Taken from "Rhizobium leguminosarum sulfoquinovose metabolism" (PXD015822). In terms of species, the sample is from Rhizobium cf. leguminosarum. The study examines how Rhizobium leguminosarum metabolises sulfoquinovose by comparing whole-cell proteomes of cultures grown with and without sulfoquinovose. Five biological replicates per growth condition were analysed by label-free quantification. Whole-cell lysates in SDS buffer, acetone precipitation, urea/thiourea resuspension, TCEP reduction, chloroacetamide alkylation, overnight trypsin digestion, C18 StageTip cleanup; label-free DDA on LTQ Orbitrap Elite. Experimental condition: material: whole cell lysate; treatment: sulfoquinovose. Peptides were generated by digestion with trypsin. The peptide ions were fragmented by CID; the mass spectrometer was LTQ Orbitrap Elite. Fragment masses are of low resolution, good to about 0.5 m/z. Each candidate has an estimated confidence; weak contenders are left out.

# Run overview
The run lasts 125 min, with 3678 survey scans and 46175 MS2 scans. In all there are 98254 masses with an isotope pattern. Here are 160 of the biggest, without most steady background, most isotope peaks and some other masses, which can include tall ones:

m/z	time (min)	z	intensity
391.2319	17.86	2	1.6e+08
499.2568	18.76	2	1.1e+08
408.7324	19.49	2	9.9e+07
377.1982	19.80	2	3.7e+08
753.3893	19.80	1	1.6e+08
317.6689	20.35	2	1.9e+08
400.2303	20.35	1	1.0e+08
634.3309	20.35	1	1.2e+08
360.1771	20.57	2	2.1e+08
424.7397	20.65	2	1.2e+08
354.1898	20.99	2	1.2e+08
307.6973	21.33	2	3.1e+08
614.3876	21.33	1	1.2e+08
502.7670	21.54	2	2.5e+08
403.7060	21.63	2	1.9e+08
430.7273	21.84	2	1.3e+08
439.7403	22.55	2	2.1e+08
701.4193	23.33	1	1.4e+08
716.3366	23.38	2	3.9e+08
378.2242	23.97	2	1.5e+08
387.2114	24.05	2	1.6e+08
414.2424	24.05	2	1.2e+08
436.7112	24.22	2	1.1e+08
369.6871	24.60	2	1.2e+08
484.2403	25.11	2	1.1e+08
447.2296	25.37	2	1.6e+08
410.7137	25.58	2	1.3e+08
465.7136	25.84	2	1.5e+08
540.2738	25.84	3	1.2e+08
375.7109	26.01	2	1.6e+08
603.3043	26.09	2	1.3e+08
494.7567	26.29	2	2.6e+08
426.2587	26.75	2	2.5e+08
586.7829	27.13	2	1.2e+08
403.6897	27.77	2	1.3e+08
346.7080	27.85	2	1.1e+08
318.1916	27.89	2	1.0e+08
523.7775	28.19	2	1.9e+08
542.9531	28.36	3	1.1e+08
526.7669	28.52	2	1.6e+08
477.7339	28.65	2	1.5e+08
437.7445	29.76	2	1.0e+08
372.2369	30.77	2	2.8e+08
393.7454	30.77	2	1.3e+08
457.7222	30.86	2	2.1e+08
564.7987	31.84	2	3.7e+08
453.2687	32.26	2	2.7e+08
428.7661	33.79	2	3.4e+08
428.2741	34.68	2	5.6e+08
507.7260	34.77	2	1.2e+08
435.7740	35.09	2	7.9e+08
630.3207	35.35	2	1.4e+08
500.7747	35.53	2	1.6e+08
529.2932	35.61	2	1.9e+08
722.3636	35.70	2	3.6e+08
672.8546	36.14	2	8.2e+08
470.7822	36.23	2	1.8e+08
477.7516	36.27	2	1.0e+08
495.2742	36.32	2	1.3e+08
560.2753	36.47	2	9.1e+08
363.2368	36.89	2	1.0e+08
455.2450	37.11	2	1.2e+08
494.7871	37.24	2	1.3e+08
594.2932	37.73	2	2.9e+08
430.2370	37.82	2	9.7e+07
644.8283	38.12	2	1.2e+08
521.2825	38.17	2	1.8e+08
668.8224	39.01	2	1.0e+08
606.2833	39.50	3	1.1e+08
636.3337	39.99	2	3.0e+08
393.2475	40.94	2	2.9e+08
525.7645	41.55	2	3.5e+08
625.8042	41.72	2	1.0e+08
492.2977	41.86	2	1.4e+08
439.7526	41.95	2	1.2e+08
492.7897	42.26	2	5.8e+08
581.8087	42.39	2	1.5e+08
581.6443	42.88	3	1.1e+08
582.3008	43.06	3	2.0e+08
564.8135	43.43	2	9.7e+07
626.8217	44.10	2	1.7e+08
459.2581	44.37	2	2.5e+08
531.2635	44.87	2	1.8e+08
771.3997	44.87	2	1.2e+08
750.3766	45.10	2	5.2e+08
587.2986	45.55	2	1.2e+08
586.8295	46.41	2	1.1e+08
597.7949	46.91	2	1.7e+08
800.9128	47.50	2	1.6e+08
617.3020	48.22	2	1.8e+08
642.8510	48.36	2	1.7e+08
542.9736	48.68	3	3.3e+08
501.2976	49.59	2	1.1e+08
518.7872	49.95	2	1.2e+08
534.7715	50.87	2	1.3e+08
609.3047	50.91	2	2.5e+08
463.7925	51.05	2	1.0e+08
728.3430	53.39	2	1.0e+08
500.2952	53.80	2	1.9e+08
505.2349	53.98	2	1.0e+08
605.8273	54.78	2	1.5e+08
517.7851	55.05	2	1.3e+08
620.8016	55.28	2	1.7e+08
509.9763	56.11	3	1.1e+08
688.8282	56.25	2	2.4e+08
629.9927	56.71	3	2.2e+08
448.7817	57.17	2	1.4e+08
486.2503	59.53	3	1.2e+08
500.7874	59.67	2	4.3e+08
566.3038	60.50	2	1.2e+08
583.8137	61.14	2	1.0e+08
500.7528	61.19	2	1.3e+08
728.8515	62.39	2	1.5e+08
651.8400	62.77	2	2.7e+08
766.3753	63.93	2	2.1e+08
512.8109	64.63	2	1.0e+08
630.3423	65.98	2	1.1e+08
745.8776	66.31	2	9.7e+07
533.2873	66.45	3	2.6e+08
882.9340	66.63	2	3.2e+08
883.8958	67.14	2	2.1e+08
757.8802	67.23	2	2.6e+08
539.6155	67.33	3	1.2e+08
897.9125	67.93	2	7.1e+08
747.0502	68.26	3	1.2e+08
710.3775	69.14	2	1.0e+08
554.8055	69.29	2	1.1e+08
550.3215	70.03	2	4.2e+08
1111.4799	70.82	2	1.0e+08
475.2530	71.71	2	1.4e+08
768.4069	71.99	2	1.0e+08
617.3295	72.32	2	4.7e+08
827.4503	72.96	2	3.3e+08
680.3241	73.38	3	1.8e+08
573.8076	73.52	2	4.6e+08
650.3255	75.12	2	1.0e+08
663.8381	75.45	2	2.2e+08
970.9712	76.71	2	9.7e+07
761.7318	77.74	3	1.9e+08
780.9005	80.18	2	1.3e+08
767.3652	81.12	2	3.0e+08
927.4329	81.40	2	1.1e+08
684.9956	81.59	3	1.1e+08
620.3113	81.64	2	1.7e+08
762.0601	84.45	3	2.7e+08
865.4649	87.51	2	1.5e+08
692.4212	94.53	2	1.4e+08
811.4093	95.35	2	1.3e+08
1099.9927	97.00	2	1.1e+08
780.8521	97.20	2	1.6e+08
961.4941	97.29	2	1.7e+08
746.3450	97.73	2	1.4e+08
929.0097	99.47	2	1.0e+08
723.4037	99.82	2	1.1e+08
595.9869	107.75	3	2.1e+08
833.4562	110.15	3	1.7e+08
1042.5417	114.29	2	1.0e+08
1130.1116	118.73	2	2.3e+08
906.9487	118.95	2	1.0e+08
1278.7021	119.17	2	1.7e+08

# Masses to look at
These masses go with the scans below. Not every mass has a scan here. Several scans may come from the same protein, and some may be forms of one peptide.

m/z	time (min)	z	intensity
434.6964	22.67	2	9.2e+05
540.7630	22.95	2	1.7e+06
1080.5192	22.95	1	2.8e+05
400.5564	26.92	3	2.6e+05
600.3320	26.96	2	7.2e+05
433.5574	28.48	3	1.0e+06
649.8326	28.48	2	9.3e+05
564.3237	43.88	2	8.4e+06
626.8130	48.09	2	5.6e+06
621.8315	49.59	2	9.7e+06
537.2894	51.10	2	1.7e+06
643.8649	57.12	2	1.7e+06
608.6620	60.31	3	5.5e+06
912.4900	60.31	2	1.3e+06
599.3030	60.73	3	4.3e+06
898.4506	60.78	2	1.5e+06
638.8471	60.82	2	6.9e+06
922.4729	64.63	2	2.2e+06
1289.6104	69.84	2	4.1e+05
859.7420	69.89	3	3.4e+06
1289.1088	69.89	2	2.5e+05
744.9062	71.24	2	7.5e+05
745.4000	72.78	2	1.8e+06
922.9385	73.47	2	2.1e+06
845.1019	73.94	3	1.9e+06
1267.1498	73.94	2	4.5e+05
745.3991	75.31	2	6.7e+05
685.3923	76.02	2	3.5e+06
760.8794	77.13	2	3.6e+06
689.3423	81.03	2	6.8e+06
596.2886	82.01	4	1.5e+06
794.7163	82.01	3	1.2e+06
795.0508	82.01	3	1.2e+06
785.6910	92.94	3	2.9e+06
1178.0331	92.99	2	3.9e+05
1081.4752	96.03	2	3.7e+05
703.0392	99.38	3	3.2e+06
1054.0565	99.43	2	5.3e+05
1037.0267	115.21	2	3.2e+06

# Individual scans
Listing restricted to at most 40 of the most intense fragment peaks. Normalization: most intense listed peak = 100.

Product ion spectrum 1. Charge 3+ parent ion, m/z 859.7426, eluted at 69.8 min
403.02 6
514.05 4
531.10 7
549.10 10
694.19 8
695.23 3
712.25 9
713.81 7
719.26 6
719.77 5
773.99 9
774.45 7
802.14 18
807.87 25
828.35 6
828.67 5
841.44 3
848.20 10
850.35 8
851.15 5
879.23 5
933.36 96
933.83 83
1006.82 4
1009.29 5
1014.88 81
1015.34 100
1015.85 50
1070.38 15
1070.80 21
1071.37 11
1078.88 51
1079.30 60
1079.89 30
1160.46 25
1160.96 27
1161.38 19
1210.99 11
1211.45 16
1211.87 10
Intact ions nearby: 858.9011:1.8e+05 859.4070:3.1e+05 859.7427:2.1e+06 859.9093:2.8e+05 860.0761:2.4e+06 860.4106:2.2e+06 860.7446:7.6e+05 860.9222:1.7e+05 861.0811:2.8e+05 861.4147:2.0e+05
What each peak is: 1015.34 [y17++] | 933.36 [y16++] | 1079.30 [y18++] | 1160.96 [y19++] | 807.87 [y20+++] | 1211.45 [y20++] | 549.10 [b5] | 773.99 [y19+++] | 712.25 [b6] | 850.35 [b15++] | 694.19 [b6-H2O] | 828.35 [y14++] | 719.26 [y12++] | 879.23 [y7]
Leading candidate: GVTYQYPIAFDEEGKPTEFETR [90%]
Source protein: Valine--tRNA ligase (valS, A0A7Y2W525, Rhizobium laguerreae)

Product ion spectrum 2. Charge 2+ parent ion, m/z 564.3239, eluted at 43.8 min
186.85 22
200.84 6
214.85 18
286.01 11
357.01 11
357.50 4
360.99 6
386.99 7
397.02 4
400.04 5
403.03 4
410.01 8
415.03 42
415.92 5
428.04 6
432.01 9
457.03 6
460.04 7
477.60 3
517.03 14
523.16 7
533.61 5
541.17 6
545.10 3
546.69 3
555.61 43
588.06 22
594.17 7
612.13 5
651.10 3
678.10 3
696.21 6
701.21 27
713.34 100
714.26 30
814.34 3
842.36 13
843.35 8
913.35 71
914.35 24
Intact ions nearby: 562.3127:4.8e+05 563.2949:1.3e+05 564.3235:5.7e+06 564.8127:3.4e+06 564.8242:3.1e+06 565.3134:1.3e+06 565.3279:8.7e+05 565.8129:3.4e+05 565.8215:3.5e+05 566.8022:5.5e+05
What each peak is: 713.34 [y7] | 913.35 [y9] | 555.61 [precursor-H2O++] | 415.03 [b4] | 714.26 [y7 isotope] | 914.35 [y9 isotope] | 186.85 [a2] | 214.85 [b2] | 842.36 [y8] | 286.01 [b3] | 357.01 [y7++] | 432.01 [y4] | 843.35 [y8 isotope] | 386.99 [a4] | 360.99 [y3] | 457.03 [y9++] | 415.92 [b4 isotope] | 397.02 [b4-H2O] | 545.10 [y5] | 678.10 [b7-H2O]
Leading candidate: TLAEPAIASVR [99%]
Source protein: Valine--tRNA ligase (valS, A0A7Y2W525, Rhizobium laguerreae)

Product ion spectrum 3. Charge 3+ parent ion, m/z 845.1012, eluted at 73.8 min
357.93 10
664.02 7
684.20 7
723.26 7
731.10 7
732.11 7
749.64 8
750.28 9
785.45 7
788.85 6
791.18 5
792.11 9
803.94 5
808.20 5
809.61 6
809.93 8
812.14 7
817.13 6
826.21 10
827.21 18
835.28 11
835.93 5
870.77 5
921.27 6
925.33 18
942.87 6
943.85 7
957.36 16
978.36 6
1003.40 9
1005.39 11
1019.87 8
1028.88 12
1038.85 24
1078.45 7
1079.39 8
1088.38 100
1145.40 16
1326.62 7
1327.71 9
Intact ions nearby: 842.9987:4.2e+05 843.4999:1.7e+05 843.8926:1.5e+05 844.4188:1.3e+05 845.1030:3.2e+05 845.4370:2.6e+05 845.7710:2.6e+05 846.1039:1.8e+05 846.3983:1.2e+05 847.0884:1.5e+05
What each peak is: 1088.38 [b21++] | 1038.85 [b20++] | 925.33 [b17++] | 957.36 [y10] | 1145.40 [b22++] | 1028.88 [y20++] | 1005.39 [b9] | 357.93 [y3] | 1003.40 [b19++] | 1079.39 [b21-H2O++] | 943.85 [y18++] | 723.26 [b13-H2O++] | 1078.45 [y21++] | 684.20 [y7] | 785.45 [y8] | 788.85 [b14++]
Leading candidate: DYVVVATTRPETMLGDTGVAVNPK [99%]
Source protein: Valine--tRNA ligase (valS, A0A7Y2W525, Rhizobium laguerreae)

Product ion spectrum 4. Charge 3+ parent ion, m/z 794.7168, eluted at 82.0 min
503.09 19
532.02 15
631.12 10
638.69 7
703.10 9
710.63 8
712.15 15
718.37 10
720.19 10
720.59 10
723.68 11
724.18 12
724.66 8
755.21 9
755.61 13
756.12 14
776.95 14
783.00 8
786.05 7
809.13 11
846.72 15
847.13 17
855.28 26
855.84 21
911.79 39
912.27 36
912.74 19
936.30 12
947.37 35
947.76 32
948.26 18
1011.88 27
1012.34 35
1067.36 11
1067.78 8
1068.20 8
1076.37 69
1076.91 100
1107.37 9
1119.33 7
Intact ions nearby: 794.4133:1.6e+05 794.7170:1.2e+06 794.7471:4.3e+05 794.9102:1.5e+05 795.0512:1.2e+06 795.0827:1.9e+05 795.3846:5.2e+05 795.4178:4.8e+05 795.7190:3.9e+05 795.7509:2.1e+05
What each peak is: 1076.91 [y19++] | 912.27 [y16++] | 1012.34 [y18++] | 947.37 [y17++] | 855.84 [y15++] | 756.12 [y13++] | 720.59 [y12++] | 1067.78 [y19-H2O++]
Leading candidate: TEEEALQAAIQHYLSHEGPMK [90%]
Source protein: Valine--tRNA ligase (valS, A0A7Y2W525, Rhizobium laguerreae)

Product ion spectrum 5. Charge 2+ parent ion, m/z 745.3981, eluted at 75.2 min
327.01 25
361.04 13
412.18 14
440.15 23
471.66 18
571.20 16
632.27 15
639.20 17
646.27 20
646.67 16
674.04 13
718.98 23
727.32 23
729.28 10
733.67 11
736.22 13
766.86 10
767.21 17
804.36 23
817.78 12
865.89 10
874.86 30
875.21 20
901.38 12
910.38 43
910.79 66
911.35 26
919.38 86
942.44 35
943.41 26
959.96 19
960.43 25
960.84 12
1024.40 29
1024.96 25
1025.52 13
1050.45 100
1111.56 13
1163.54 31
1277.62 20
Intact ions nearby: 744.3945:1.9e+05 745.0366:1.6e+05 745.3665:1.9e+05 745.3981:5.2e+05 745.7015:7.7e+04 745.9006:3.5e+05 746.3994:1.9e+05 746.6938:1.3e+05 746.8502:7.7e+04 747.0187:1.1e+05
What each peak is: 1050.45 [y10] | 919.38 [y9] | 1163.54 [y11] | 327.01 [b3] | 804.36 [y8] | 440.15 [b4] | 1277.62 [y12] | 639.20 [y12++] | 571.20 [b5] | 632.27 [y6] | 412.18 [a4] | 1111.56 [b11-H2O] | 361.04 [y3] | 736.22 [precursor-H2O++] | 901.38 [y9-H2O]
Leading candidate: VINIMN[Deamidated]GDGTITIK [99%]
Source protein: Valine--tRNA ligase (valS, A0A7Y2W525, Rhizobium laguerreae)

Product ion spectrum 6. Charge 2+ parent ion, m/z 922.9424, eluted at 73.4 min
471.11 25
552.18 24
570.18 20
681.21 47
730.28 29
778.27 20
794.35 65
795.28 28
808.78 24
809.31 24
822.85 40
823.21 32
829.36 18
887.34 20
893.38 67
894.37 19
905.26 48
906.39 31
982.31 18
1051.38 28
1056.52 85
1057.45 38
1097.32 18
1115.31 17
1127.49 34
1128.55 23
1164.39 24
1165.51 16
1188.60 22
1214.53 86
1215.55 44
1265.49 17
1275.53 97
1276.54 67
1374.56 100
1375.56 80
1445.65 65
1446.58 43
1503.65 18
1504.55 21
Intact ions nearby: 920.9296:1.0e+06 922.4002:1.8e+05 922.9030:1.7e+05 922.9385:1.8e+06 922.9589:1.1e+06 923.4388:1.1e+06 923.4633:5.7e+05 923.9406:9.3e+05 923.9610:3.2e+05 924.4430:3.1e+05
What each peak is: 1374.56 [y11] | 1214.53 [y10] | 1056.52 [y8] | 1375.56 [y11 isotope] | 893.38 [y7] | 1445.65 [y12] | 794.35 [y6] | 681.21 [y5] | 1215.55 [y10 isotope] | 1446.58 [y12 isotope] | 822.85 [y14++] | 1057.45 [y8 isotope] | 1127.49 [y9] | 1051.38 [b10] | 795.28 [y6 isotope] | 471.11 [b5] | 552.18 [y4] | 1164.39 [b11] | 1128.55 [y9 isotope] | 887.34 [y15++] | 778.27 [y13-H2O++] | 894.37 [y7 isotope] | 1265.49 [a12] | 1165.51 [b11 isotope]
Leading candidate: AEAQAC[Carbamidomethyl]SAYVLEEIYK [98%]
Source protein: Valine--tRNA ligase (valS, A0A7Y2W525, Rhizobium laguerreae)

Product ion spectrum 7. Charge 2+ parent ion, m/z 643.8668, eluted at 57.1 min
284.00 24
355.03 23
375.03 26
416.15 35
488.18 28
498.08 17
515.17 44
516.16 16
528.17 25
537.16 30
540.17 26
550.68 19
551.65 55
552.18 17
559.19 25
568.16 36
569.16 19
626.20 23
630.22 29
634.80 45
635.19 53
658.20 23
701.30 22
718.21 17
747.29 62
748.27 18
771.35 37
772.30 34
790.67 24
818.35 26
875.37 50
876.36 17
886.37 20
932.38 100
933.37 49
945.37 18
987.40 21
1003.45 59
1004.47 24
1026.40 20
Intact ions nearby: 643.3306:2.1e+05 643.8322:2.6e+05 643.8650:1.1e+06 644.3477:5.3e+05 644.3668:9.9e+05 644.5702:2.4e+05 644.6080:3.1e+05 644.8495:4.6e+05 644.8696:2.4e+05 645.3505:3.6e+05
What each peak is: 932.38 [y9] | 747.29 [y6] | 1003.45 [y10] | 551.65 [y11++] | 635.19 [precursor-H2O++] | 875.37 [y8] | 933.37 [y9 isotope] | 515.17 [y4] | 416.15 [y3] | 540.17 [b7] | 818.35 [y7] | 1004.47 [y10 isotope] | 284.00 [b3] | 355.03 [b4] | 748.27 [y6 isotope] | 876.36 [y8 isotope] | 516.16 [y4 isotope]
Leading candidate: LAVAGGATMVQLR [99%]
Source protein: Thiamine-phosphate synthase (thiE, A0A7Y2W3G3, Rhizobium laguerreae)

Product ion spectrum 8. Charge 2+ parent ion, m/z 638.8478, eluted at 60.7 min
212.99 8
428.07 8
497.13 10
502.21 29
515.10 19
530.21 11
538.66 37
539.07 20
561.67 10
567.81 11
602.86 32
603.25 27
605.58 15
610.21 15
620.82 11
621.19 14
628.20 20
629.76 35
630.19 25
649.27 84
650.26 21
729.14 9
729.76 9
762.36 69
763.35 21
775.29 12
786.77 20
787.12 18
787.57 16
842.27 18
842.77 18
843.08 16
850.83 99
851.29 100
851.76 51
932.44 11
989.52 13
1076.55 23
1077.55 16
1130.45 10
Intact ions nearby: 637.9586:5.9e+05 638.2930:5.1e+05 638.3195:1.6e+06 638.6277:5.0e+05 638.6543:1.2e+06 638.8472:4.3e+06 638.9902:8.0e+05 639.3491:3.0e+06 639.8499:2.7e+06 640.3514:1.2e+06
What each peak is: 649.27 [y5] | 762.36 [y6] | 538.66 [y10++] | 629.76 [precursor-H2O++] | 502.21 [y4] | 603.25 [y11++] | 1076.55 [y10] | 763.35 [y6 isotope] | 650.26 [y5 isotope] | 628.20 [b7] | 515.10 [b6] | 1077.55 [y10 isotope] | 610.21 [b7-H2O] | 989.52 [y9] | 775.29 [b8] | 932.44 [y8] | 1130.45 [b11] | 497.13 [b6-H2O]
Leading candidate: AESGGLIFNQLK [99%]
Source protein: Valine--tRNA ligase (valS, A0A7Y2W525, Rhizobium laguerreae)

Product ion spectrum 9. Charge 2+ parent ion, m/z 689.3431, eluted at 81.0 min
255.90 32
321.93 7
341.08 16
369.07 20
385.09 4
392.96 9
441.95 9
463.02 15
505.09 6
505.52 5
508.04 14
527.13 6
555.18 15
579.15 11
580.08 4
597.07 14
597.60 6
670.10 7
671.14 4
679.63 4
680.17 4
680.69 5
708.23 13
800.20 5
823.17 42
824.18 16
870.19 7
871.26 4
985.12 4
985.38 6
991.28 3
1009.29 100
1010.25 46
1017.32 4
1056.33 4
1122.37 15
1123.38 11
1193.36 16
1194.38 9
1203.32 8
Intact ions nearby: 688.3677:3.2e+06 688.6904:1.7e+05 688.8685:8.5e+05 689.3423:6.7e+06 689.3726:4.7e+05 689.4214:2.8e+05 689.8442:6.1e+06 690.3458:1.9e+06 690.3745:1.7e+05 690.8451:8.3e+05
What each peak is: 1009.29 [y8] | 1010.25 [y8 isotope] | 823.17 [y7] | 255.90 [b3] | 369.07 [b4] | 824.18 [y7 isotope] | 341.08 [a4] | 1193.36 [y10] | 1122.37 [y9] | 555.18 [b5] | 597.07 [y10++] | 508.04 [y4] | 708.23 [y6] | 1123.38 [y9 isotope] | 579.15 [y5] | 392.96 [y3] | 1194.38 [y10 isotope] | 1203.32 [b11] | 870.19 [b8] | 670.10 [b6] | 321.93 [y2] | 505.09 [y8++] | 527.13 [a5] | 985.38 [b9] | 871.26 [b8 isotope] | 580.08 [y5 isotope] | 680.17 [precursor-H2O++] | 1056.33 [b10] | 991.28 [y8-H2O]
Leading candidate: IAAIWDEADAFR [99%]
Source protein: Valine--tRNA ligase (valS, A0A7Y2W525, Rhizobium laguerreae)

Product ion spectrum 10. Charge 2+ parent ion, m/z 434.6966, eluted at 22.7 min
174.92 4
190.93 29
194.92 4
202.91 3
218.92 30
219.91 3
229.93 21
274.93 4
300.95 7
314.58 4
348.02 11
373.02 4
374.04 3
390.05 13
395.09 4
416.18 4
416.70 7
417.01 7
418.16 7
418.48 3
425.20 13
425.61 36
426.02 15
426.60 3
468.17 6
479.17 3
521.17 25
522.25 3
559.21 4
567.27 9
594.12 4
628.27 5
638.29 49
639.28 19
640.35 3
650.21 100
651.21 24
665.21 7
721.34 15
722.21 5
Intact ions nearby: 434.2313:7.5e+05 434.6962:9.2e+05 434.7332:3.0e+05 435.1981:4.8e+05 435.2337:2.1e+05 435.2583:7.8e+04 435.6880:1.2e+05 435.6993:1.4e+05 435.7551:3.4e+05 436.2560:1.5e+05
What each peak is: 650.21 [y6] | 425.61 [precursor-H2O++] | 218.92 [b2] | 190.93 [a2] | 521.17 [y5] | 651.21 [b6] | 721.34 [y7] | 390.05 [y4] | 348.02 [b3] | 722.21 [b7] | 594.12 [b5] | 373.02 [y4-NH3] | 522.25 [y5 isotope] | 479.17 [b4]
Leading candidate: FAEMN[Deamidated]GAK [99%]
Source protein: Valine--tRNA ligase (valS, A0A7Y2W525, Rhizobium laguerreae)

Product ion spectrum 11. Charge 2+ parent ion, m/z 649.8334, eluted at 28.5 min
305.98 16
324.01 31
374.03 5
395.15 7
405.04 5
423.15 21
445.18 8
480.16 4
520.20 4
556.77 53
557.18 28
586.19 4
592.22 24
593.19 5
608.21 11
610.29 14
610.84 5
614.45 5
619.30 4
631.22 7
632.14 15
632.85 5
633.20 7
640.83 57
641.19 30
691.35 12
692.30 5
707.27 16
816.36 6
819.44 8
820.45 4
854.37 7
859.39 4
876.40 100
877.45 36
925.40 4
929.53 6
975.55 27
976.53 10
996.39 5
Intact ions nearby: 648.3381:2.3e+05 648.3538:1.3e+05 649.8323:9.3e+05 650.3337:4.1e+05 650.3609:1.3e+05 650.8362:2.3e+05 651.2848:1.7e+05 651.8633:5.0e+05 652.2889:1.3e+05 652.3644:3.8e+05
What each peak is: 876.40 [y9] | 640.83 [precursor-H2O++] | 556.77 [y11++] | 877.45 [y9 isotope] | 324.01 [b3] | 975.55 [y10] | 592.22 [y6] | 423.15 [b4] | 305.98 [b3-H2O] | 707.27 [b7] | 691.35 [y7] | 608.21 [b6] | 976.53 [y10 isotope] | 445.18 [y5] | 819.44 [y8] | 854.37 [b8] | 395.15 [a4] | 614.45 [y12++] | 405.04 [b4-H2O] | 374.03 [y4] | 692.30 [y7 isotope] | 996.39 [b10] | 593.19 [y6 isotope] | 820.45 [y8 isotope] | 859.39 [y9-NH3] | 925.40 [b9] | 480.16 [b5]
Leading candidate: ADHVGQVFAAGAR [99%]
Source protein: Thiamine-phosphate synthase (thiE, A0A7Y2W3G3, Rhizobium laguerreae)

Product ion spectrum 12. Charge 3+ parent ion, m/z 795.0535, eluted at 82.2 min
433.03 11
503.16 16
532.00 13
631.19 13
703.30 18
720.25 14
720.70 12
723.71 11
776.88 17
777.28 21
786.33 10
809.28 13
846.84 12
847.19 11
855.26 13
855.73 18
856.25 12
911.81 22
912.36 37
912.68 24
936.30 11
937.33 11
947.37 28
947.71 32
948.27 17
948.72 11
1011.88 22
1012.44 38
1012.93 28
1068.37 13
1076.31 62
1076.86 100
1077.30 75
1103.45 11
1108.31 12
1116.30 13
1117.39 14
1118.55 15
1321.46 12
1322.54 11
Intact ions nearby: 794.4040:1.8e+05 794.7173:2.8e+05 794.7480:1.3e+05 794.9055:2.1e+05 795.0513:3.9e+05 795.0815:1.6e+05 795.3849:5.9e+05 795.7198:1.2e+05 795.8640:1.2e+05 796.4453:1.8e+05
What each peak is: 1076.86 [y19++] | 1012.44 [y18++] | 912.36 [y16++] | 947.71 [y17++] | 855.73 [y15++] | 1118.55 [b20++] | 720.25 [y12++] | 1321.46 [b12] | 1322.54 [b12 isotope]
Leading candidate: TEEEALQAAIQHYLSHEGPMK with an M+1 precursor [90%]
Source protein: Valine--tRNA ligase (valS, A0A7Y2W525, Rhizobium laguerreae)

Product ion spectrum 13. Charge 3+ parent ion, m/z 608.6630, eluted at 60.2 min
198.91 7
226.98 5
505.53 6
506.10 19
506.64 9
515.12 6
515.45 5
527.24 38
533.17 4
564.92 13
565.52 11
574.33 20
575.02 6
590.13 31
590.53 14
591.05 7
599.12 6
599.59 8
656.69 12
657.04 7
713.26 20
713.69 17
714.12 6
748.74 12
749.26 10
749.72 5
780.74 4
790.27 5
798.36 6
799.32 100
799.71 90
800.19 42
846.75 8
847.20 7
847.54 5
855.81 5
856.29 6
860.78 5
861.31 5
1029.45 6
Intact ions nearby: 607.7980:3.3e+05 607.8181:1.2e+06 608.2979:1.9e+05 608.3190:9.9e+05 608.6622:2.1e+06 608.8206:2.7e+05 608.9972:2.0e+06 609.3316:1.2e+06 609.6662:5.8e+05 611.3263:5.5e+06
What each peak is: 799.32 [y14++] | 713.26 [y12++] | 564.92 [y15-H2O+++] | 748.74 [y13++] | 656.69 [y11++ or b12++] | 846.75 [y15-H2O++] | 198.91 [a2] | 599.12 [b6] | 855.81 [y15++] | 226.98 [b2] | 780.74 [b14-H2O++]
Leading candidate: LLTAISDIEVEQHEVK [50%]; LLTAISDLEVEQHEVK [50%]
Source protein: Valine--tRNA ligase (valS, A0A7Y2W525, Rhizobium laguerreae)

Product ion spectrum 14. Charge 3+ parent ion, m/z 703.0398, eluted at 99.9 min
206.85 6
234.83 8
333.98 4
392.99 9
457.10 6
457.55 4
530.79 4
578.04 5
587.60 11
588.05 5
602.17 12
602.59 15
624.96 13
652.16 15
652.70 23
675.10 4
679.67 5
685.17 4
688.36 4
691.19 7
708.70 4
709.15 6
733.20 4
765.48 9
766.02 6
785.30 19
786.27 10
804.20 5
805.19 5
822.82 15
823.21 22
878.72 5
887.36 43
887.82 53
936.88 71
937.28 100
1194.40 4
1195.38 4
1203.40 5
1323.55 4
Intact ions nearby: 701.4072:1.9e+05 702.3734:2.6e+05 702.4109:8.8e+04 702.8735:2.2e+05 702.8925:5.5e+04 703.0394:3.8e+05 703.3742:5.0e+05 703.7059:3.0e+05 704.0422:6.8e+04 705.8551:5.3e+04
What each peak is: 937.28 [y16++] | 887.82 [y15++] | 823.21 [y14++] | 785.30 [y7] | 652.16 [y11++] | 624.96 [y16+++] | 587.60 [y10++] | 765.48 [y13++] | 392.99 [y7++] | 234.83 [b2] | 691.19 [b6] | 457.10 [y8++] | 206.85 [a2] | 578.04 [b5] | 804.20 [b7] | 708.70 [y12++] | 333.98 [b3] | 688.36 [y6] | 530.79 [y9++] | 1194.40 [b10] | 1195.38 [b10 isotope]
Leading candidate: AYVEDLLENFKPGEILTR [99%]
Source protein: Valine--tRNA ligase (valS, A0A7Y2W525, Rhizobium laguerreae)

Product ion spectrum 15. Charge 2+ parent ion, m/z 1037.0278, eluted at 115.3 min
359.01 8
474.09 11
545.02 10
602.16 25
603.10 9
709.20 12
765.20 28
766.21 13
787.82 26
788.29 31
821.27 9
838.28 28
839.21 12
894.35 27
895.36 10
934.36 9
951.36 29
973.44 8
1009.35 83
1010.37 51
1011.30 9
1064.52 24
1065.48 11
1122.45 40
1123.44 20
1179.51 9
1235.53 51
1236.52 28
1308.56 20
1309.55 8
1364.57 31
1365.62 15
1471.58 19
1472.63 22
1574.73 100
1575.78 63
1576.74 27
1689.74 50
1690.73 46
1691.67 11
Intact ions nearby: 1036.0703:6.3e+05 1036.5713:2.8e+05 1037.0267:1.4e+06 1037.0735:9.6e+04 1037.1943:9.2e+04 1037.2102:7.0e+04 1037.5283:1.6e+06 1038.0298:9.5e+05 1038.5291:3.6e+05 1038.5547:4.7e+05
What each peak is: 1574.73 [y14] | 1009.35 [y9] | 1575.78 [y14 isotope] | 1010.37 [y9 isotope] | 1235.53 [y11] | 1689.74 [y15] | 1690.73 [y15 isotope] | 1122.45 [y10] | 788.29 [y14++] | 1364.57 [y12] | 951.36 [b9 or y17++] | 838.28 [b8] | 765.20 [y7] | 1236.52 [y11 isotope] | 894.35 [y8] | 602.16 [y6] | 1064.52 [b10] | 1472.63 [b13 isotope] | 1308.56 [b12] | 1123.44 [y10 isotope] | 1471.58 [b13] | 1365.62 [y12 isotope] | 766.21 [y7 isotope] | 839.21 [b8 isotope] | 709.20 [b7] | 474.09 [y4] | 1065.48 [b10 isotope] | 895.36 [y8 isotope] | 603.10 [y6 isotope] | 1179.51 [b11] | 934.36 [b9-NH3] | 821.27 [b8-NH3] | 1309.55 [b12 isotope] | 359.01 [y3]
Leading candidate: GNVIDPLELIDEYGADALR [99%]
Source protein: Valine--tRNA ligase (valS, A0A7Y2W525, Rhizobium laguerreae)

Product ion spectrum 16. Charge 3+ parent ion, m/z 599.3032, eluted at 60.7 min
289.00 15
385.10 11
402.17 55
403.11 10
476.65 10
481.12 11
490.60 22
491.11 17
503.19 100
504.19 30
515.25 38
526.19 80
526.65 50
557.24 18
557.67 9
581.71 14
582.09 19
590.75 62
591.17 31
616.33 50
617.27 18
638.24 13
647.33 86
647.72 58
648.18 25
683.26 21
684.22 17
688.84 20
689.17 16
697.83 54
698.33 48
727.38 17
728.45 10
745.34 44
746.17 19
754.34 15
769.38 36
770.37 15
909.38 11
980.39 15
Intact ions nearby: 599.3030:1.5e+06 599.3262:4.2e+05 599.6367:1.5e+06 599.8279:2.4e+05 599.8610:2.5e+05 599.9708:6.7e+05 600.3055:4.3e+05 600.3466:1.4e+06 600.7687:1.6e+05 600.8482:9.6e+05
What each peak is: 503.19 [y4] | 647.33 [b12++] | 526.19 [b10++] | 590.75 [b11++] | 402.17 [y3] | 697.83 [b13++] | 616.33 [y5] | 745.34 [y6] | 504.19 [y4 isotope] | 490.60 [b9++] | 683.26 [b6] | 688.84 [b13-H2O++] | 746.17 [y6 isotope] | 617.27 [y5 isotope] | 557.24 [y10++] | 727.38 [y6-H2O] | 289.00 [y2] | 754.34 [b14++] | 980.39 [b9] | 581.71 [b11-H2O++] | 638.24 [b12-H2O++] | 909.38 [b8] | 403.11 [y3 isotope] | 728.45 [y6-H2O isotope]
Leading candidate: SDPHFVPEAAELTINR [99%]
Source protein: Valine--tRNA ligase (valS, A0A7Y2W525, Rhizobium laguerreae)

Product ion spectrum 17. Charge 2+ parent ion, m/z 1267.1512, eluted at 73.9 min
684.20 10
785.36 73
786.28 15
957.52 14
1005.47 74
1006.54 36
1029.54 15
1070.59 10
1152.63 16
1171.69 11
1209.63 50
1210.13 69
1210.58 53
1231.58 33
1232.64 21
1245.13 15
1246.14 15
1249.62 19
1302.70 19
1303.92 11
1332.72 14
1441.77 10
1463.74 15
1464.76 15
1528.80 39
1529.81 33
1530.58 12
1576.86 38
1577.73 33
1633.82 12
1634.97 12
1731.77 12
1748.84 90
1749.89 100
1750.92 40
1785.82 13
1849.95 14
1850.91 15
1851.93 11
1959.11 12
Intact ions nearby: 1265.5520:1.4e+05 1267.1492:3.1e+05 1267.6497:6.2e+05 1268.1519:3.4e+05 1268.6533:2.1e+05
The same neutral mass as scan 3, in a different charge state and at about the same time. Recurring here: scan 3's b9, y8 and y10.
What each peak is: 1749.89 [b16 isotope] | 1748.84 [b16] | 1005.47 [b9] | 785.36 [y8] | 1210.13 [y23++] | 1528.80 [y15] | 1576.86 [b14] | 1006.54 [b9 isotope] | 1231.58 [b11] | 1577.73 [b14 isotope] | 1529.81 [y15 isotope] | 1232.64 [b11 isotope] | 1302.70 [y13] | 1463.74 [b13] | 1850.91 [b17 isotope] | 1464.76 [b13 isotope] | 786.28 [y8 isotope] | 957.52 [y10] | 1332.72 [b12] | 1849.95 [b17] | 1785.82 [y17] | 1731.77 [b16-NH3] | 1634.97 [b15 isotope] | 1633.82 [b15] | 1070.59 [y11]
Leading candidate: DYVVVATTRPETMLGDTGVAVNPK [90%]
Source protein: Valine--tRNA ligase (valS, A0A7Y2W525, Rhizobium laguerreae)

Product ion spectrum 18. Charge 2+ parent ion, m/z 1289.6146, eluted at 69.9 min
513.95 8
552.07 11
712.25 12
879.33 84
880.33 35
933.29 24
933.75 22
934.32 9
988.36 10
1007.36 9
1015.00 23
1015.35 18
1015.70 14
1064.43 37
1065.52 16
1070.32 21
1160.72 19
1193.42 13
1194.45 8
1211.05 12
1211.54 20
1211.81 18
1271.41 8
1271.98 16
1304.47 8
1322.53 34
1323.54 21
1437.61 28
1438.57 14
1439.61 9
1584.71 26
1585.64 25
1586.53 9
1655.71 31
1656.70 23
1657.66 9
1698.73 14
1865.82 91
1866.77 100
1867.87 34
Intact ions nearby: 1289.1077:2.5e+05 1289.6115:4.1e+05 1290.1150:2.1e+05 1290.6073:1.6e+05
What each peak is: 1866.77 [y16 isotope] | 1865.82 [y16] | 879.33 [y7] | 1064.43 [y9] | 880.33 [y7 isotope] | 1322.53 [y11] | 1655.71 [y14] | 1437.61 [y12] | 1584.71 [y13] | 1585.64 [y13 isotope] | 933.29 [y16++] | 1015.00 [y17++] | 1656.70 [y14 isotope] | 1323.54 [y11 isotope] | 1211.54 [y20++] | 1160.72 [y19++] | 1065.52 [y9 isotope] | 1698.73 [b15] | 1438.57 [y12 isotope] | 1193.42 [y10] | 712.25 [b6] | 552.07 [y4] | 1007.36 [y8] | 1194.45 [y10 isotope] | 1304.47 [y11-H2O]
Leading candidate: GVTYQYPIAFDEEGKPTEFETR with an M+1 precursor [99%]
Source protein: Valine--tRNA ligase (valS, A0A7Y2W525, Rhizobium laguerreae)

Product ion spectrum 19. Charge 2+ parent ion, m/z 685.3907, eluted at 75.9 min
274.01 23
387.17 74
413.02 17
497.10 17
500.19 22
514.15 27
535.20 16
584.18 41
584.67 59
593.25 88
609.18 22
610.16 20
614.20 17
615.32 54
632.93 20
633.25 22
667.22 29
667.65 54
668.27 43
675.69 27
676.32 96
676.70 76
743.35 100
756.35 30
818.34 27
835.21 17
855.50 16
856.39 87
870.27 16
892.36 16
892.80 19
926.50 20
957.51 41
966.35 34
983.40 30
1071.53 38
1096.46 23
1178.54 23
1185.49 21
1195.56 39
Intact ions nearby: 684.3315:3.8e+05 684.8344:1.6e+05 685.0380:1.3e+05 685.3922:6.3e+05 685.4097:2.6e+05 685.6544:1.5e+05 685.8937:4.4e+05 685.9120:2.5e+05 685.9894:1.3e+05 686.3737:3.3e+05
What each peak is: 743.35 [y6] | 676.32 [precursor-H2O++] | 593.25 [y10++] | 856.39 [y7] | 387.17 [y3] | 615.32 [y5] | 957.51 [y8] | 1195.56 [b11] | 1071.53 [y9] | 966.35 [b9-NH3] | 983.40 [b9] | 514.15 [b5] | 1178.54 [b11-NH3] | 274.01 [y2] | 1096.46 [b10] | 500.19 [y4] | 609.18 [b6-H2O] | 1185.49 [y10] | 413.02 [b4] | 497.10 [b5-NH3] | 870.27 [b8]
Leading candidate: ALNNTLQDILVR [99%]
Source protein: Valine--tRNA ligase (valS, A0A7Y2W525, Rhizobium laguerreae)

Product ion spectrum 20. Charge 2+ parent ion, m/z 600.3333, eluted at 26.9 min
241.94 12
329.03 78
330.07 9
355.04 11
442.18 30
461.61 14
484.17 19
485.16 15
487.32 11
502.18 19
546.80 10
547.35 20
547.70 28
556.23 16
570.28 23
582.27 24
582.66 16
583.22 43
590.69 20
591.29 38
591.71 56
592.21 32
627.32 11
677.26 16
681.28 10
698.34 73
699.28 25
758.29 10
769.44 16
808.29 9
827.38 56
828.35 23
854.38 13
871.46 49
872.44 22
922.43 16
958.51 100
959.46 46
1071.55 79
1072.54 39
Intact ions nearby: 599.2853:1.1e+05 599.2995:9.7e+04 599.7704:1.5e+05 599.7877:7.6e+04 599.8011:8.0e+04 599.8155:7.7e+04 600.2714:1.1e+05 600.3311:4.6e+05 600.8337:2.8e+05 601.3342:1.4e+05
What each peak is: 958.51 [y8] | 1071.55 [y9] | 329.03 [y3] | 698.34 [y6] | 827.38 [y7] | 591.71 [precursor-H2O++] | 871.46 [b7] | 959.46 [y8 isotope] | 1072.54 [y9 isotope] | 442.18 [y4] | 699.28 [y6 isotope] | 828.35 [y7 isotope] | 570.28 [y5] | 872.44 [b7 isotope] | 484.17 [b4-H2O] | 502.18 [b4] | 854.38 [b7-NH3] | 758.29 [b6] | 681.28 [y6-NH3]
Leading candidate: KLMEQQLPGR [99%]
Source protein: Valine--tRNA ligase (valS, A0A7Y2W525, Rhizobium laguerreae)

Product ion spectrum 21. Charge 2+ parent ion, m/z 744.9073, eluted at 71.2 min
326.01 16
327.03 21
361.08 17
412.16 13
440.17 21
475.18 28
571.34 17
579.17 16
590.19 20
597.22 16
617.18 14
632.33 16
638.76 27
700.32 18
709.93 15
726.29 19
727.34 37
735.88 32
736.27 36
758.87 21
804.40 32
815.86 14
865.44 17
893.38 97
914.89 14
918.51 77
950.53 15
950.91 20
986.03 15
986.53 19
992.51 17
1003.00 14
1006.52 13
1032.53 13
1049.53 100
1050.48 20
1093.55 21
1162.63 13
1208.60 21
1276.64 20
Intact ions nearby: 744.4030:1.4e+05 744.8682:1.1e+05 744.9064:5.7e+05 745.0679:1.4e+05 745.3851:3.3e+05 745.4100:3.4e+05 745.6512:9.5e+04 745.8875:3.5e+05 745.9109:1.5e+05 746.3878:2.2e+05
Against scan 5, the neutral mass is about 0.98 Da lighter. The peaks in common include scan 5's b3, b4, b5, y3, y6, y8 and y12++.
What each peak is: 1049.53 [y10] | 918.51 [y9] | 736.27 [precursor-H2O++] | 804.40 [y8] | 638.76 [y12++] | 327.03 [b3] | 440.17 [b4] | 1050.48 [y10 isotope] | 1276.64 [y12] | 361.08 [y3] | 571.34 [b5] | 632.33 [y6] | 1162.63 [y11] | 1032.53 [y10-NH3]
Leading candidate: VINIMNGDGTITIK [99%]
Source protein: Valine--tRNA ligase (valS, A0A7Y2W525, Rhizobium laguerreae)

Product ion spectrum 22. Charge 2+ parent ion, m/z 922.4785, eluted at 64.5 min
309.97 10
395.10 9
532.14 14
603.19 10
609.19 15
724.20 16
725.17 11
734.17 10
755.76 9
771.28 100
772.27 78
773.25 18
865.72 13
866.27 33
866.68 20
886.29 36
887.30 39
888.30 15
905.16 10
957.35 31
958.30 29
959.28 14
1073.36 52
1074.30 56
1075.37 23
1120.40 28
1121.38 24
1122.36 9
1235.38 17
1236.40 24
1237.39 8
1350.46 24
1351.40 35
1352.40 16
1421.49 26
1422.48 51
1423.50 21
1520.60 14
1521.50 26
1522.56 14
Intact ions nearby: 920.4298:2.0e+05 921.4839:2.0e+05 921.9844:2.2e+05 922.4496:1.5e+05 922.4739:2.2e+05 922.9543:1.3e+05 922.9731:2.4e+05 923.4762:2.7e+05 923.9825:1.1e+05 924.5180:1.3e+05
What each peak is: 771.28 [y9] | 1073.36 [b10] | 887.30 [b8] | 886.29 [y10] | 1351.40 [b14-H2O] | 866.27 [y18++] | 957.35 [y11] | 1120.40 [y12] | 1421.49 [y15] | 1350.46 [y14] | 1121.38 [y12 isotope] | 1235.38 [y13] | 724.20 [b7] | 1352.40 [b14-H2O isotope] | 609.19 [b6] | 888.30 [b8 isotope] | 532.14 [y6] | 1520.60 [y16] | 603.19 [y7] | 395.10 [a4]
Leading candidate: IPIVADDYADPAAGTGAVK [99%]
Source protein: Valine--tRNA ligase (valS, A0A7Y2W525, Rhizobium laguerreae)

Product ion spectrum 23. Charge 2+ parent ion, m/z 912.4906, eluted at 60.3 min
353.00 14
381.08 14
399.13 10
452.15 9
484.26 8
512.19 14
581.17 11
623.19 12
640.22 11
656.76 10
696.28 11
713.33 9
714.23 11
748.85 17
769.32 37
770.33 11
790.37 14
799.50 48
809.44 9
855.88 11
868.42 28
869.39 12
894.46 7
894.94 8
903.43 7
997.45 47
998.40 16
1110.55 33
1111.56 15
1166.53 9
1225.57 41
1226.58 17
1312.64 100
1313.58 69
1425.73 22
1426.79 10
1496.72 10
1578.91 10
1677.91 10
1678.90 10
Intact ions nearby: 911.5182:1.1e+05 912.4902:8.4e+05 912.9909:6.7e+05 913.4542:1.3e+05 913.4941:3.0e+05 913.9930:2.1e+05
What each peak is: 1312.64 [y11] | 1313.58 [y11 isotope] | 799.50 [y14++] | 997.45 [y8] | 1225.57 [y10] | 769.32 [y6] | 1110.55 [y9] | 868.42 [y7] | 1425.73 [y12] | 1226.58 [y10 isotope] | 748.85 [y13++] | 998.40 [y8 isotope] | 1111.56 [y9 isotope] | 381.08 [b4-H2O] | 512.19 [y4] | 790.37 [y14-H2O++ or b14++] | 869.39 [y7 isotope] | 623.19 [y5-NH3] | 770.33 [y6 isotope] | 714.23 [b7] | 640.22 [y5] | 696.28 [b7-H2O] | 855.88 [y15++] | 1426.79 [y12 isotope] | 656.76 [y11++] | 1496.72 [y13] | 1678.90 [b15 isotope] | 399.13 [b4] | 1677.91 [b15] | 809.44 [b8-H2O] | 1166.53 [b11-H2O] | 713.33 [y12++] | 484.26 [a5] | 903.43 [precursor-H2O++]
Leading candidate: LLTAISDIEVEQHEVK [50%]; LLTAISDLEVEQHEVK [50%]
Source protein: Valine--tRNA ligase (valS, A0A7Y2W525, Rhizobium laguerreae)

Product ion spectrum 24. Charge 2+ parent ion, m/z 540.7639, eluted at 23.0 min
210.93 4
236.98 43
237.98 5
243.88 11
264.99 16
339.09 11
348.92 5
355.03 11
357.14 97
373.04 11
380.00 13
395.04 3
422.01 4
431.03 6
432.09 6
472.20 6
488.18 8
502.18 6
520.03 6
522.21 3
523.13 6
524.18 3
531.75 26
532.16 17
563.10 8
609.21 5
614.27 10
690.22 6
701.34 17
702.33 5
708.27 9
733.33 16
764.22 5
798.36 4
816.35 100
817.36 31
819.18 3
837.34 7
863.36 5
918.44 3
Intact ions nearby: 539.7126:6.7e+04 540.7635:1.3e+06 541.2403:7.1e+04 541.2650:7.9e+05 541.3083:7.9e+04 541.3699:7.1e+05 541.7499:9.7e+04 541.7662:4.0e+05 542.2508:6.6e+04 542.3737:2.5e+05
What each peak is: 816.35 [y8] | 236.98 [a2] | 817.36 [y8 isotope] | 531.75 [precursor-H2O++] | 701.34 [y7] | 264.99 [b2] | 380.00 [b3] | 373.04 [y3] | 355.03 [y3-H2O] | 614.27 [y6] | 708.27 [b7] | 837.34 [b8] | 472.20 [y4] | 520.03 [b5-H2O] | 690.22 [b7-H2O] | 609.21 [b6] | 702.33 [y7 isotope] | 798.36 [y8-H2O]
Leading candidate: TYDSAAVEPK [99%]
Source protein: Valine--tRNA ligase (valS, A0A7Y2W525, Rhizobium laguerreae)

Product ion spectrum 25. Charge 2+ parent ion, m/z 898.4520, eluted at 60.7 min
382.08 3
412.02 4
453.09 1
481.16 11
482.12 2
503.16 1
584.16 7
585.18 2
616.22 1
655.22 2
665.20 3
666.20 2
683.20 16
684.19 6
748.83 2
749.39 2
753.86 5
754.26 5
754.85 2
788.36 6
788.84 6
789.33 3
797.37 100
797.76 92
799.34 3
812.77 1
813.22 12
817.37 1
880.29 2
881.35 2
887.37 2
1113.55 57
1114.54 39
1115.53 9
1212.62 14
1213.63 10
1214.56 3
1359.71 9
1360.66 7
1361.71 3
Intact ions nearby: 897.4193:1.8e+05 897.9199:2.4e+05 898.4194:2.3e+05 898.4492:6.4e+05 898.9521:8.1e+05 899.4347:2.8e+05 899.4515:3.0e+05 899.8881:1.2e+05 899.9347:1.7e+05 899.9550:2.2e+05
What each peak is: 797.37 [y14++] | 1113.55 [y10] | 1114.54 [y10 isotope] | 683.20 [b6] | 1212.62 [y11] | 1213.63 [y11 isotope] | 1359.71 [y12] | 1360.66 [y12 isotope] | 584.16 [b5] | 684.19 [b6 isotope] | 788.36 [y14-H2O++] | 665.20 [b6-H2O] | 799.34 [y7-NH3] | 585.18 [b5 isotope] | 881.35 [a8] | 503.16 [y4]
Leading candidate: SDPHFVPEAAELTINR [99%]
Source protein: Valine--tRNA ligase (valS, A0A7Y2W525, Rhizobium laguerreae)

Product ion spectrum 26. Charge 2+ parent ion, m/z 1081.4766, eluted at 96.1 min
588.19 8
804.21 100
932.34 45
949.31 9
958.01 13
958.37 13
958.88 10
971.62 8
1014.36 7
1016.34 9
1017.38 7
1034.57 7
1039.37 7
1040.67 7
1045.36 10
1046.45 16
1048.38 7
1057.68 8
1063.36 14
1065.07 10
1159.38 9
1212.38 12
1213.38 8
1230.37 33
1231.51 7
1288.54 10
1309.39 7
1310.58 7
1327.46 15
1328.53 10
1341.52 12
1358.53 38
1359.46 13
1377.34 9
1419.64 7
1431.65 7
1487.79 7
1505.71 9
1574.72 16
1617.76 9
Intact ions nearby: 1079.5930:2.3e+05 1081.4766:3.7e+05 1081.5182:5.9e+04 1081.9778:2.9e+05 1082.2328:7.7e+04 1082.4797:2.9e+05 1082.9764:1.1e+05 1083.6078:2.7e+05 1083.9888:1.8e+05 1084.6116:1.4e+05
What each peak is: 804.21 [y6] | 932.34 [y7] | 1358.53 [b10] | 1230.37 [b9] | 1359.46 [b10 isotope] | 1212.38 [b9-H2O] | 1288.54 [y10] | 1045.36 [y8] | 949.31 [y14++] | 1159.38 [y9] | 1231.51 [b9 isotope] | 1419.64 [y11]
Leading candidate: TYYEWMENIQPWC[Carbamidomethyl]VSR [90%]
Source protein: Valine--tRNA ligase (valS, A0A7Y2W525, Rhizobium laguerreae)

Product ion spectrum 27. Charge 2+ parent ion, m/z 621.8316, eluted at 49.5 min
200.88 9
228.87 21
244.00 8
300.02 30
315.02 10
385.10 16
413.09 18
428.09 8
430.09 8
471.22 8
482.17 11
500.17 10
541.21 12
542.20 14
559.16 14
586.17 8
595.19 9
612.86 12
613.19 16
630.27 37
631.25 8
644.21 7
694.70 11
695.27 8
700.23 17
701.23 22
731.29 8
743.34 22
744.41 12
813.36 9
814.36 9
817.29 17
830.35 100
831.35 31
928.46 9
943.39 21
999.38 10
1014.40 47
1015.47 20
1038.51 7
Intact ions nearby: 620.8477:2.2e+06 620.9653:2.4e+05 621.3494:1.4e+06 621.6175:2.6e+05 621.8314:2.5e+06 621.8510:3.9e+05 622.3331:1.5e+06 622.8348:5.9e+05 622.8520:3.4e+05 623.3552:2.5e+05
What each peak is: 830.35 [y8] | 1014.40 [y10] | 630.27 [y6] | 831.35 [y8 isotope] | 300.02 [b3] | 743.34 [y7] | 943.39 [y9] | 228.87 [b2] | 1015.47 [y10 isotope] | 413.09 [b4] | 385.10 [a4] | 559.16 [y5] | 542.20 [y5-NH3] | 744.41 [y7 isotope] | 612.86 [precursor-H2O++] | 541.21 [y5-H2O] | 482.17 [b5-H2O] | 999.38 [b10] | 500.17 [b5] | 315.02 [y3] | 200.88 [a2] | 813.36 [b8] | 595.19 [b6-H2O] | 928.46 [b9] | 244.00 [y2] | 631.25 [y6 isotope] | 430.09 [y4]
Leading candidate: VEAISLAEDAPK [95%]; VEAISLADEAPK [5%]
Source protein: a variant or close relative of Valine--tRNA ligase (valS, A0A7Y2W525, Rhizobium laguerreae)

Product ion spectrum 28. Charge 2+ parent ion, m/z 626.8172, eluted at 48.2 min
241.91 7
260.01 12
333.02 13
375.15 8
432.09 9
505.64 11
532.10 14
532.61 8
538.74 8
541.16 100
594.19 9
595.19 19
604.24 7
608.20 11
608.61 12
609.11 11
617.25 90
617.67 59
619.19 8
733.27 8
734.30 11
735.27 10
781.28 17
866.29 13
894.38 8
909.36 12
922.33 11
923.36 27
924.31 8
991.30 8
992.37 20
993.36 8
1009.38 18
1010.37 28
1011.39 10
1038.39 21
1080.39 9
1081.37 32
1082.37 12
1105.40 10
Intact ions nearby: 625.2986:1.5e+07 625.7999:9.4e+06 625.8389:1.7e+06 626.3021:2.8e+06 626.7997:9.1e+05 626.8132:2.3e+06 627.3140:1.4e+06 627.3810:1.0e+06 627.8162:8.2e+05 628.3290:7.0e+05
What each peak is: 617.67 [precursor-H2O++] | 1038.39 [y8] | 595.19 [y5] | 781.28 [y6] | 333.02 [y3] | 909.36 [y7] | 432.09 [y4]
Leading candidate: LTEQWYVDAK [90%]
Source protein: Valine--tRNA ligase (valS, A0A7Y2W525, Rhizobium laguerreae)

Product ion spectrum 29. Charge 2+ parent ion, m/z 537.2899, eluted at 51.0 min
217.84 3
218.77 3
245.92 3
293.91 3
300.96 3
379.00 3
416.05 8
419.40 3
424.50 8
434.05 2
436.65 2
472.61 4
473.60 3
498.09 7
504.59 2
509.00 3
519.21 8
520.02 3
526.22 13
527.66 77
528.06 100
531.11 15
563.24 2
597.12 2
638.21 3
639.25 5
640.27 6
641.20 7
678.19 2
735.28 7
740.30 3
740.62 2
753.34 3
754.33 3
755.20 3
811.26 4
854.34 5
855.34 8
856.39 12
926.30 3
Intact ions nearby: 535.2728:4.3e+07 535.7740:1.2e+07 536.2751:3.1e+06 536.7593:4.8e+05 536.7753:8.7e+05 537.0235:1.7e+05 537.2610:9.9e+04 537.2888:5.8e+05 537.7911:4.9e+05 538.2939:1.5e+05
What each peak is: 528.06 [precursor-H2O++] | 531.11 [y5] | 526.22 [b5-NH3] | 416.05 [y4] | 641.20 [b6-NH3] | 735.28 [y7] | 640.27 [b6-H2O] | 811.26 [b8-NH3] | 379.00 [b4-NH3] | 245.92 [y2] | 678.19 [y6]
Leading candidate: QPIGFDGLAR [98%]
Source protein: Thiamine-phosphate synthase (thiE, A0A7Y2W3G3, Rhizobium laguerreae)

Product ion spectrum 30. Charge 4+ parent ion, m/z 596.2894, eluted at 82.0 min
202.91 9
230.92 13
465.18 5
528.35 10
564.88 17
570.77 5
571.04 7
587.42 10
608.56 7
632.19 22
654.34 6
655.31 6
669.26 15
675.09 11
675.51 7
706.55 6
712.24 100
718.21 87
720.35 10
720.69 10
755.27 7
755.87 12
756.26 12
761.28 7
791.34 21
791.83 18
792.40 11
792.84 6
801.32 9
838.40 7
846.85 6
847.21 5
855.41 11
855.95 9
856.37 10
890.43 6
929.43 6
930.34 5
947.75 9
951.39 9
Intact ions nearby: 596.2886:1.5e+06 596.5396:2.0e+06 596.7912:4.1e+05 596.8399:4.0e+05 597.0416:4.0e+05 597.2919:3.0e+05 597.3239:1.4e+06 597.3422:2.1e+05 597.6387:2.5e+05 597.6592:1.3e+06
The same neutral mass as scan 4, at another charge and at about the same time. Shared peaks include scan 4's y12++, y13++ and y17++.
What each peak is: 712.24 [y19-H2O+++ or y12-NH3++] | 718.21 [y19+++] | 632.19 [y17+++] | 791.34 [y14++] | 230.92 [b2] | 755.87 [y13++] | 675.09 [y18+++] | 855.41 [y15++ or b8-NH3] | 720.69 [y12++] | 947.75 [y17++] | 801.32 [b7] | 761.28 [y20+++] | 608.56 [y16+++] | 570.77 [y15+++]
Leading candidate: TEEEALQAAIQHYLSHEGPMK [90%]
Source protein: Valine--tRNA ligase (valS, A0A7Y2W525, Rhizobium laguerreae)

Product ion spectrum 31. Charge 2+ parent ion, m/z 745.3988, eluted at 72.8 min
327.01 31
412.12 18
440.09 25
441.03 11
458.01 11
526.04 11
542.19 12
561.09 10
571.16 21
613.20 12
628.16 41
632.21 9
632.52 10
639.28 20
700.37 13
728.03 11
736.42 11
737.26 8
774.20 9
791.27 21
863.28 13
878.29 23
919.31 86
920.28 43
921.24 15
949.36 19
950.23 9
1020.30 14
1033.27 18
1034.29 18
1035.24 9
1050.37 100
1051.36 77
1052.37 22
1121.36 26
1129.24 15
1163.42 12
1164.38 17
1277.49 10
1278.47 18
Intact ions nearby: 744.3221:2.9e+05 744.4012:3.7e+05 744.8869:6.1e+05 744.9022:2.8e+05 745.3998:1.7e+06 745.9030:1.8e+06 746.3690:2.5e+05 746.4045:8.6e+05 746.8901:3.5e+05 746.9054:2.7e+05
Same precursor as scan 5, but 2 min earlier. Recurring here: scan 5's b4, b5, y6, y9, y10, y11, y12 and y12++.
What each peak is: 1050.37 [y10] | 919.31 [y9] | 1051.36 [y10 isotope] | 920.28 [y9 isotope] | 327.01 [b3] | 440.09 [b4] | 571.16 [b5] | 639.28 [y12++] | 412.12 [a4] | 1163.42 [y11] | 736.42 [precursor-H2O++] | 1277.49 [y12] | 632.21 [y6]
Leading candidate: VINIMN[Deamidated]GDGTITIK [80%]
Source protein: Valine--tRNA ligase (valS, A0A7Y2W525, Rhizobium laguerreae), if the peptide is right

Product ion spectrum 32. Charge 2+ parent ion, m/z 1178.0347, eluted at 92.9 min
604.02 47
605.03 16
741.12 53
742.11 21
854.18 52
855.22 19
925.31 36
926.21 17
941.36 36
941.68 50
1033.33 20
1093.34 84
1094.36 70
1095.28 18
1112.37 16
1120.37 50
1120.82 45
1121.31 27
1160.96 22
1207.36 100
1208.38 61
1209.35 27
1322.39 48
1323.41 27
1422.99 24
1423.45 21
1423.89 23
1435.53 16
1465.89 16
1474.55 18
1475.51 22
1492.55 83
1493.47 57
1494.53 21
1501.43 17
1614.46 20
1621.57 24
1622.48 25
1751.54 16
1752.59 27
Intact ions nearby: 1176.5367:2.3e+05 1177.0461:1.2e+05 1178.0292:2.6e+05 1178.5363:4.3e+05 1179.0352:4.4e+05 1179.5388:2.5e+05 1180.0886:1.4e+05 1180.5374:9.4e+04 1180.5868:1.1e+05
What each peak is: 1093.34 [y10] | 1492.55 [y14] | 1094.36 [y10 isotope] | 1208.38 [y11] | 1493.47 [y14 isotope] | 741.12 [y6] | 854.18 [y7] | 941.68 [y17++] | 1120.37 [y20++] | 1322.39 [y12] | 604.02 [y5 or b5-NH3] | 925.31 [y8] | 1323.41 [y12 isotope] | 1209.35 [y11 isotope] | 1622.48 [y15 isotope] | 1621.57 [y15] | 1475.51 [y14-NH3] | 742.11 [y6 isotope] | 1614.46 [b15] | 1033.33 [b9] | 855.22 [y7 isotope] | 1474.55 [y14-H2O] | 1501.43 [b14] | 926.21 [y8 isotope] | 1751.54 [b16] | 1435.53 [y13]
Leading candidate: DNEDFLEGLNDPAALHGAWDR [85%]

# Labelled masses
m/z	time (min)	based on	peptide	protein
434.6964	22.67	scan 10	FAEMN[Deamidated]GAK	valS
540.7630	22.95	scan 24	TYDSAAVEPK	valS
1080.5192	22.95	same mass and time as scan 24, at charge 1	TYDSAAVEPK	valS
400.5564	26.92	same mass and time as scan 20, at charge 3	KLMEQQLPGR	valS
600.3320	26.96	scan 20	KLMEQQLPGR	valS
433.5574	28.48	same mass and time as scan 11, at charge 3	ADHVGQVFAAGAR	thiE
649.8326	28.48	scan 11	ADHVGQVFAAGAR	thiE
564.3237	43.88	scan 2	TLAEPAIASVR	valS
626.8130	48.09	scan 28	LTEQWYVDAK	valS
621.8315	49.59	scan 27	VEAISLAEDAPK	a variant or close relative of valS
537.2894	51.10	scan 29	QPIGFDGLAR	thiE
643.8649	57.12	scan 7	LAVAGGATMVQLR	thiE
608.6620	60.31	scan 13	LLTAISDIEVEQHEVK (I or L uncertain)	valS
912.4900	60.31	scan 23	LLTAISDIEVEQHEVK (I or L uncertain)	valS
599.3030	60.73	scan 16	SDPHFVPEAAELTINR	valS
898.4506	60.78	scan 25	SDPHFVPEAAELTINR	valS
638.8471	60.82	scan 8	AESGGLIFNQLK	valS
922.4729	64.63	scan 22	IPIVADDYADPAAGTGAVK	valS
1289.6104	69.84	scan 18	GVTYQYPIAFDEEGKPTEFETR with an M+1 precursor	valS
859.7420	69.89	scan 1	GVTYQYPIAFDEEGKPTEFETR	valS
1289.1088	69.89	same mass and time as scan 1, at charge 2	GVTYQYPIAFDEEGKPTEFETR	valS
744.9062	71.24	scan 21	VINIMNGDGTITIK	valS
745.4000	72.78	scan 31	VINIMN[Deamidated]GDGTITIK (uncertain)	valS, if the peptide is right
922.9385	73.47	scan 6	AEAQAC[Carbamidomethyl]SAYVLEEIYK	valS
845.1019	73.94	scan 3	DYVVVATTRPETMLGDTGVAVNPK	valS
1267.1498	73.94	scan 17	DYVVVATTRPETMLGDTGVAVNPK	valS
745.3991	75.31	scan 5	VINIMN[Deamidated]GDGTITIK	valS
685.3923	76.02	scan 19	ALNNTLQDILVR	valS
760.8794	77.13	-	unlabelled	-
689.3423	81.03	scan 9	IAAIWDEADAFR	valS
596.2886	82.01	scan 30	TEEEALQAAIQHYLSHEGPMK	valS
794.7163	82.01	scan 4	TEEEALQAAIQHYLSHEGPMK	valS
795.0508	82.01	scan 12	TEEEALQAAIQHYLSHEGPMK with an M+1 precursor	valS
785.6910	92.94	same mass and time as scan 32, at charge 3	DNEDFLEGLNDPAALHGAWDR	-
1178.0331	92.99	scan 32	DNEDFLEGLNDPAALHGAWDR	-
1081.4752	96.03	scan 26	TYYEWMENIQPWC[Carbamidomethyl]VSR	valS
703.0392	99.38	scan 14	AYVEDLLENFKPGEILTR	valS
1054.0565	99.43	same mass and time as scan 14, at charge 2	AYVEDLLENFKPGEILTR	valS
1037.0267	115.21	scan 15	GNVIDPLELIDEYGADALR	valS

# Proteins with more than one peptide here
- Scans 1, 2, 3, 4, 5, 6, 8, 9, 10, 12, 13, 14, 15, 16, 17, 18, 19, 20, 21, 22, 23, 24, 25, 26, 27, 28 and 30: 20 peptides of Valine--tRNA ligase (valS, A0A7Y2W525, Rhizobium laguerreae) or of its close relatives. Scan 31 may belong here too.
- Scans 7, 11 and 29: 3 peptides of Thiamine-phosphate synthase (thiE, A0A7Y2W3G3, Rhizobium laguerreae). These scans cover residues 28-40, 143-152 and 169-181 of its 211 residues.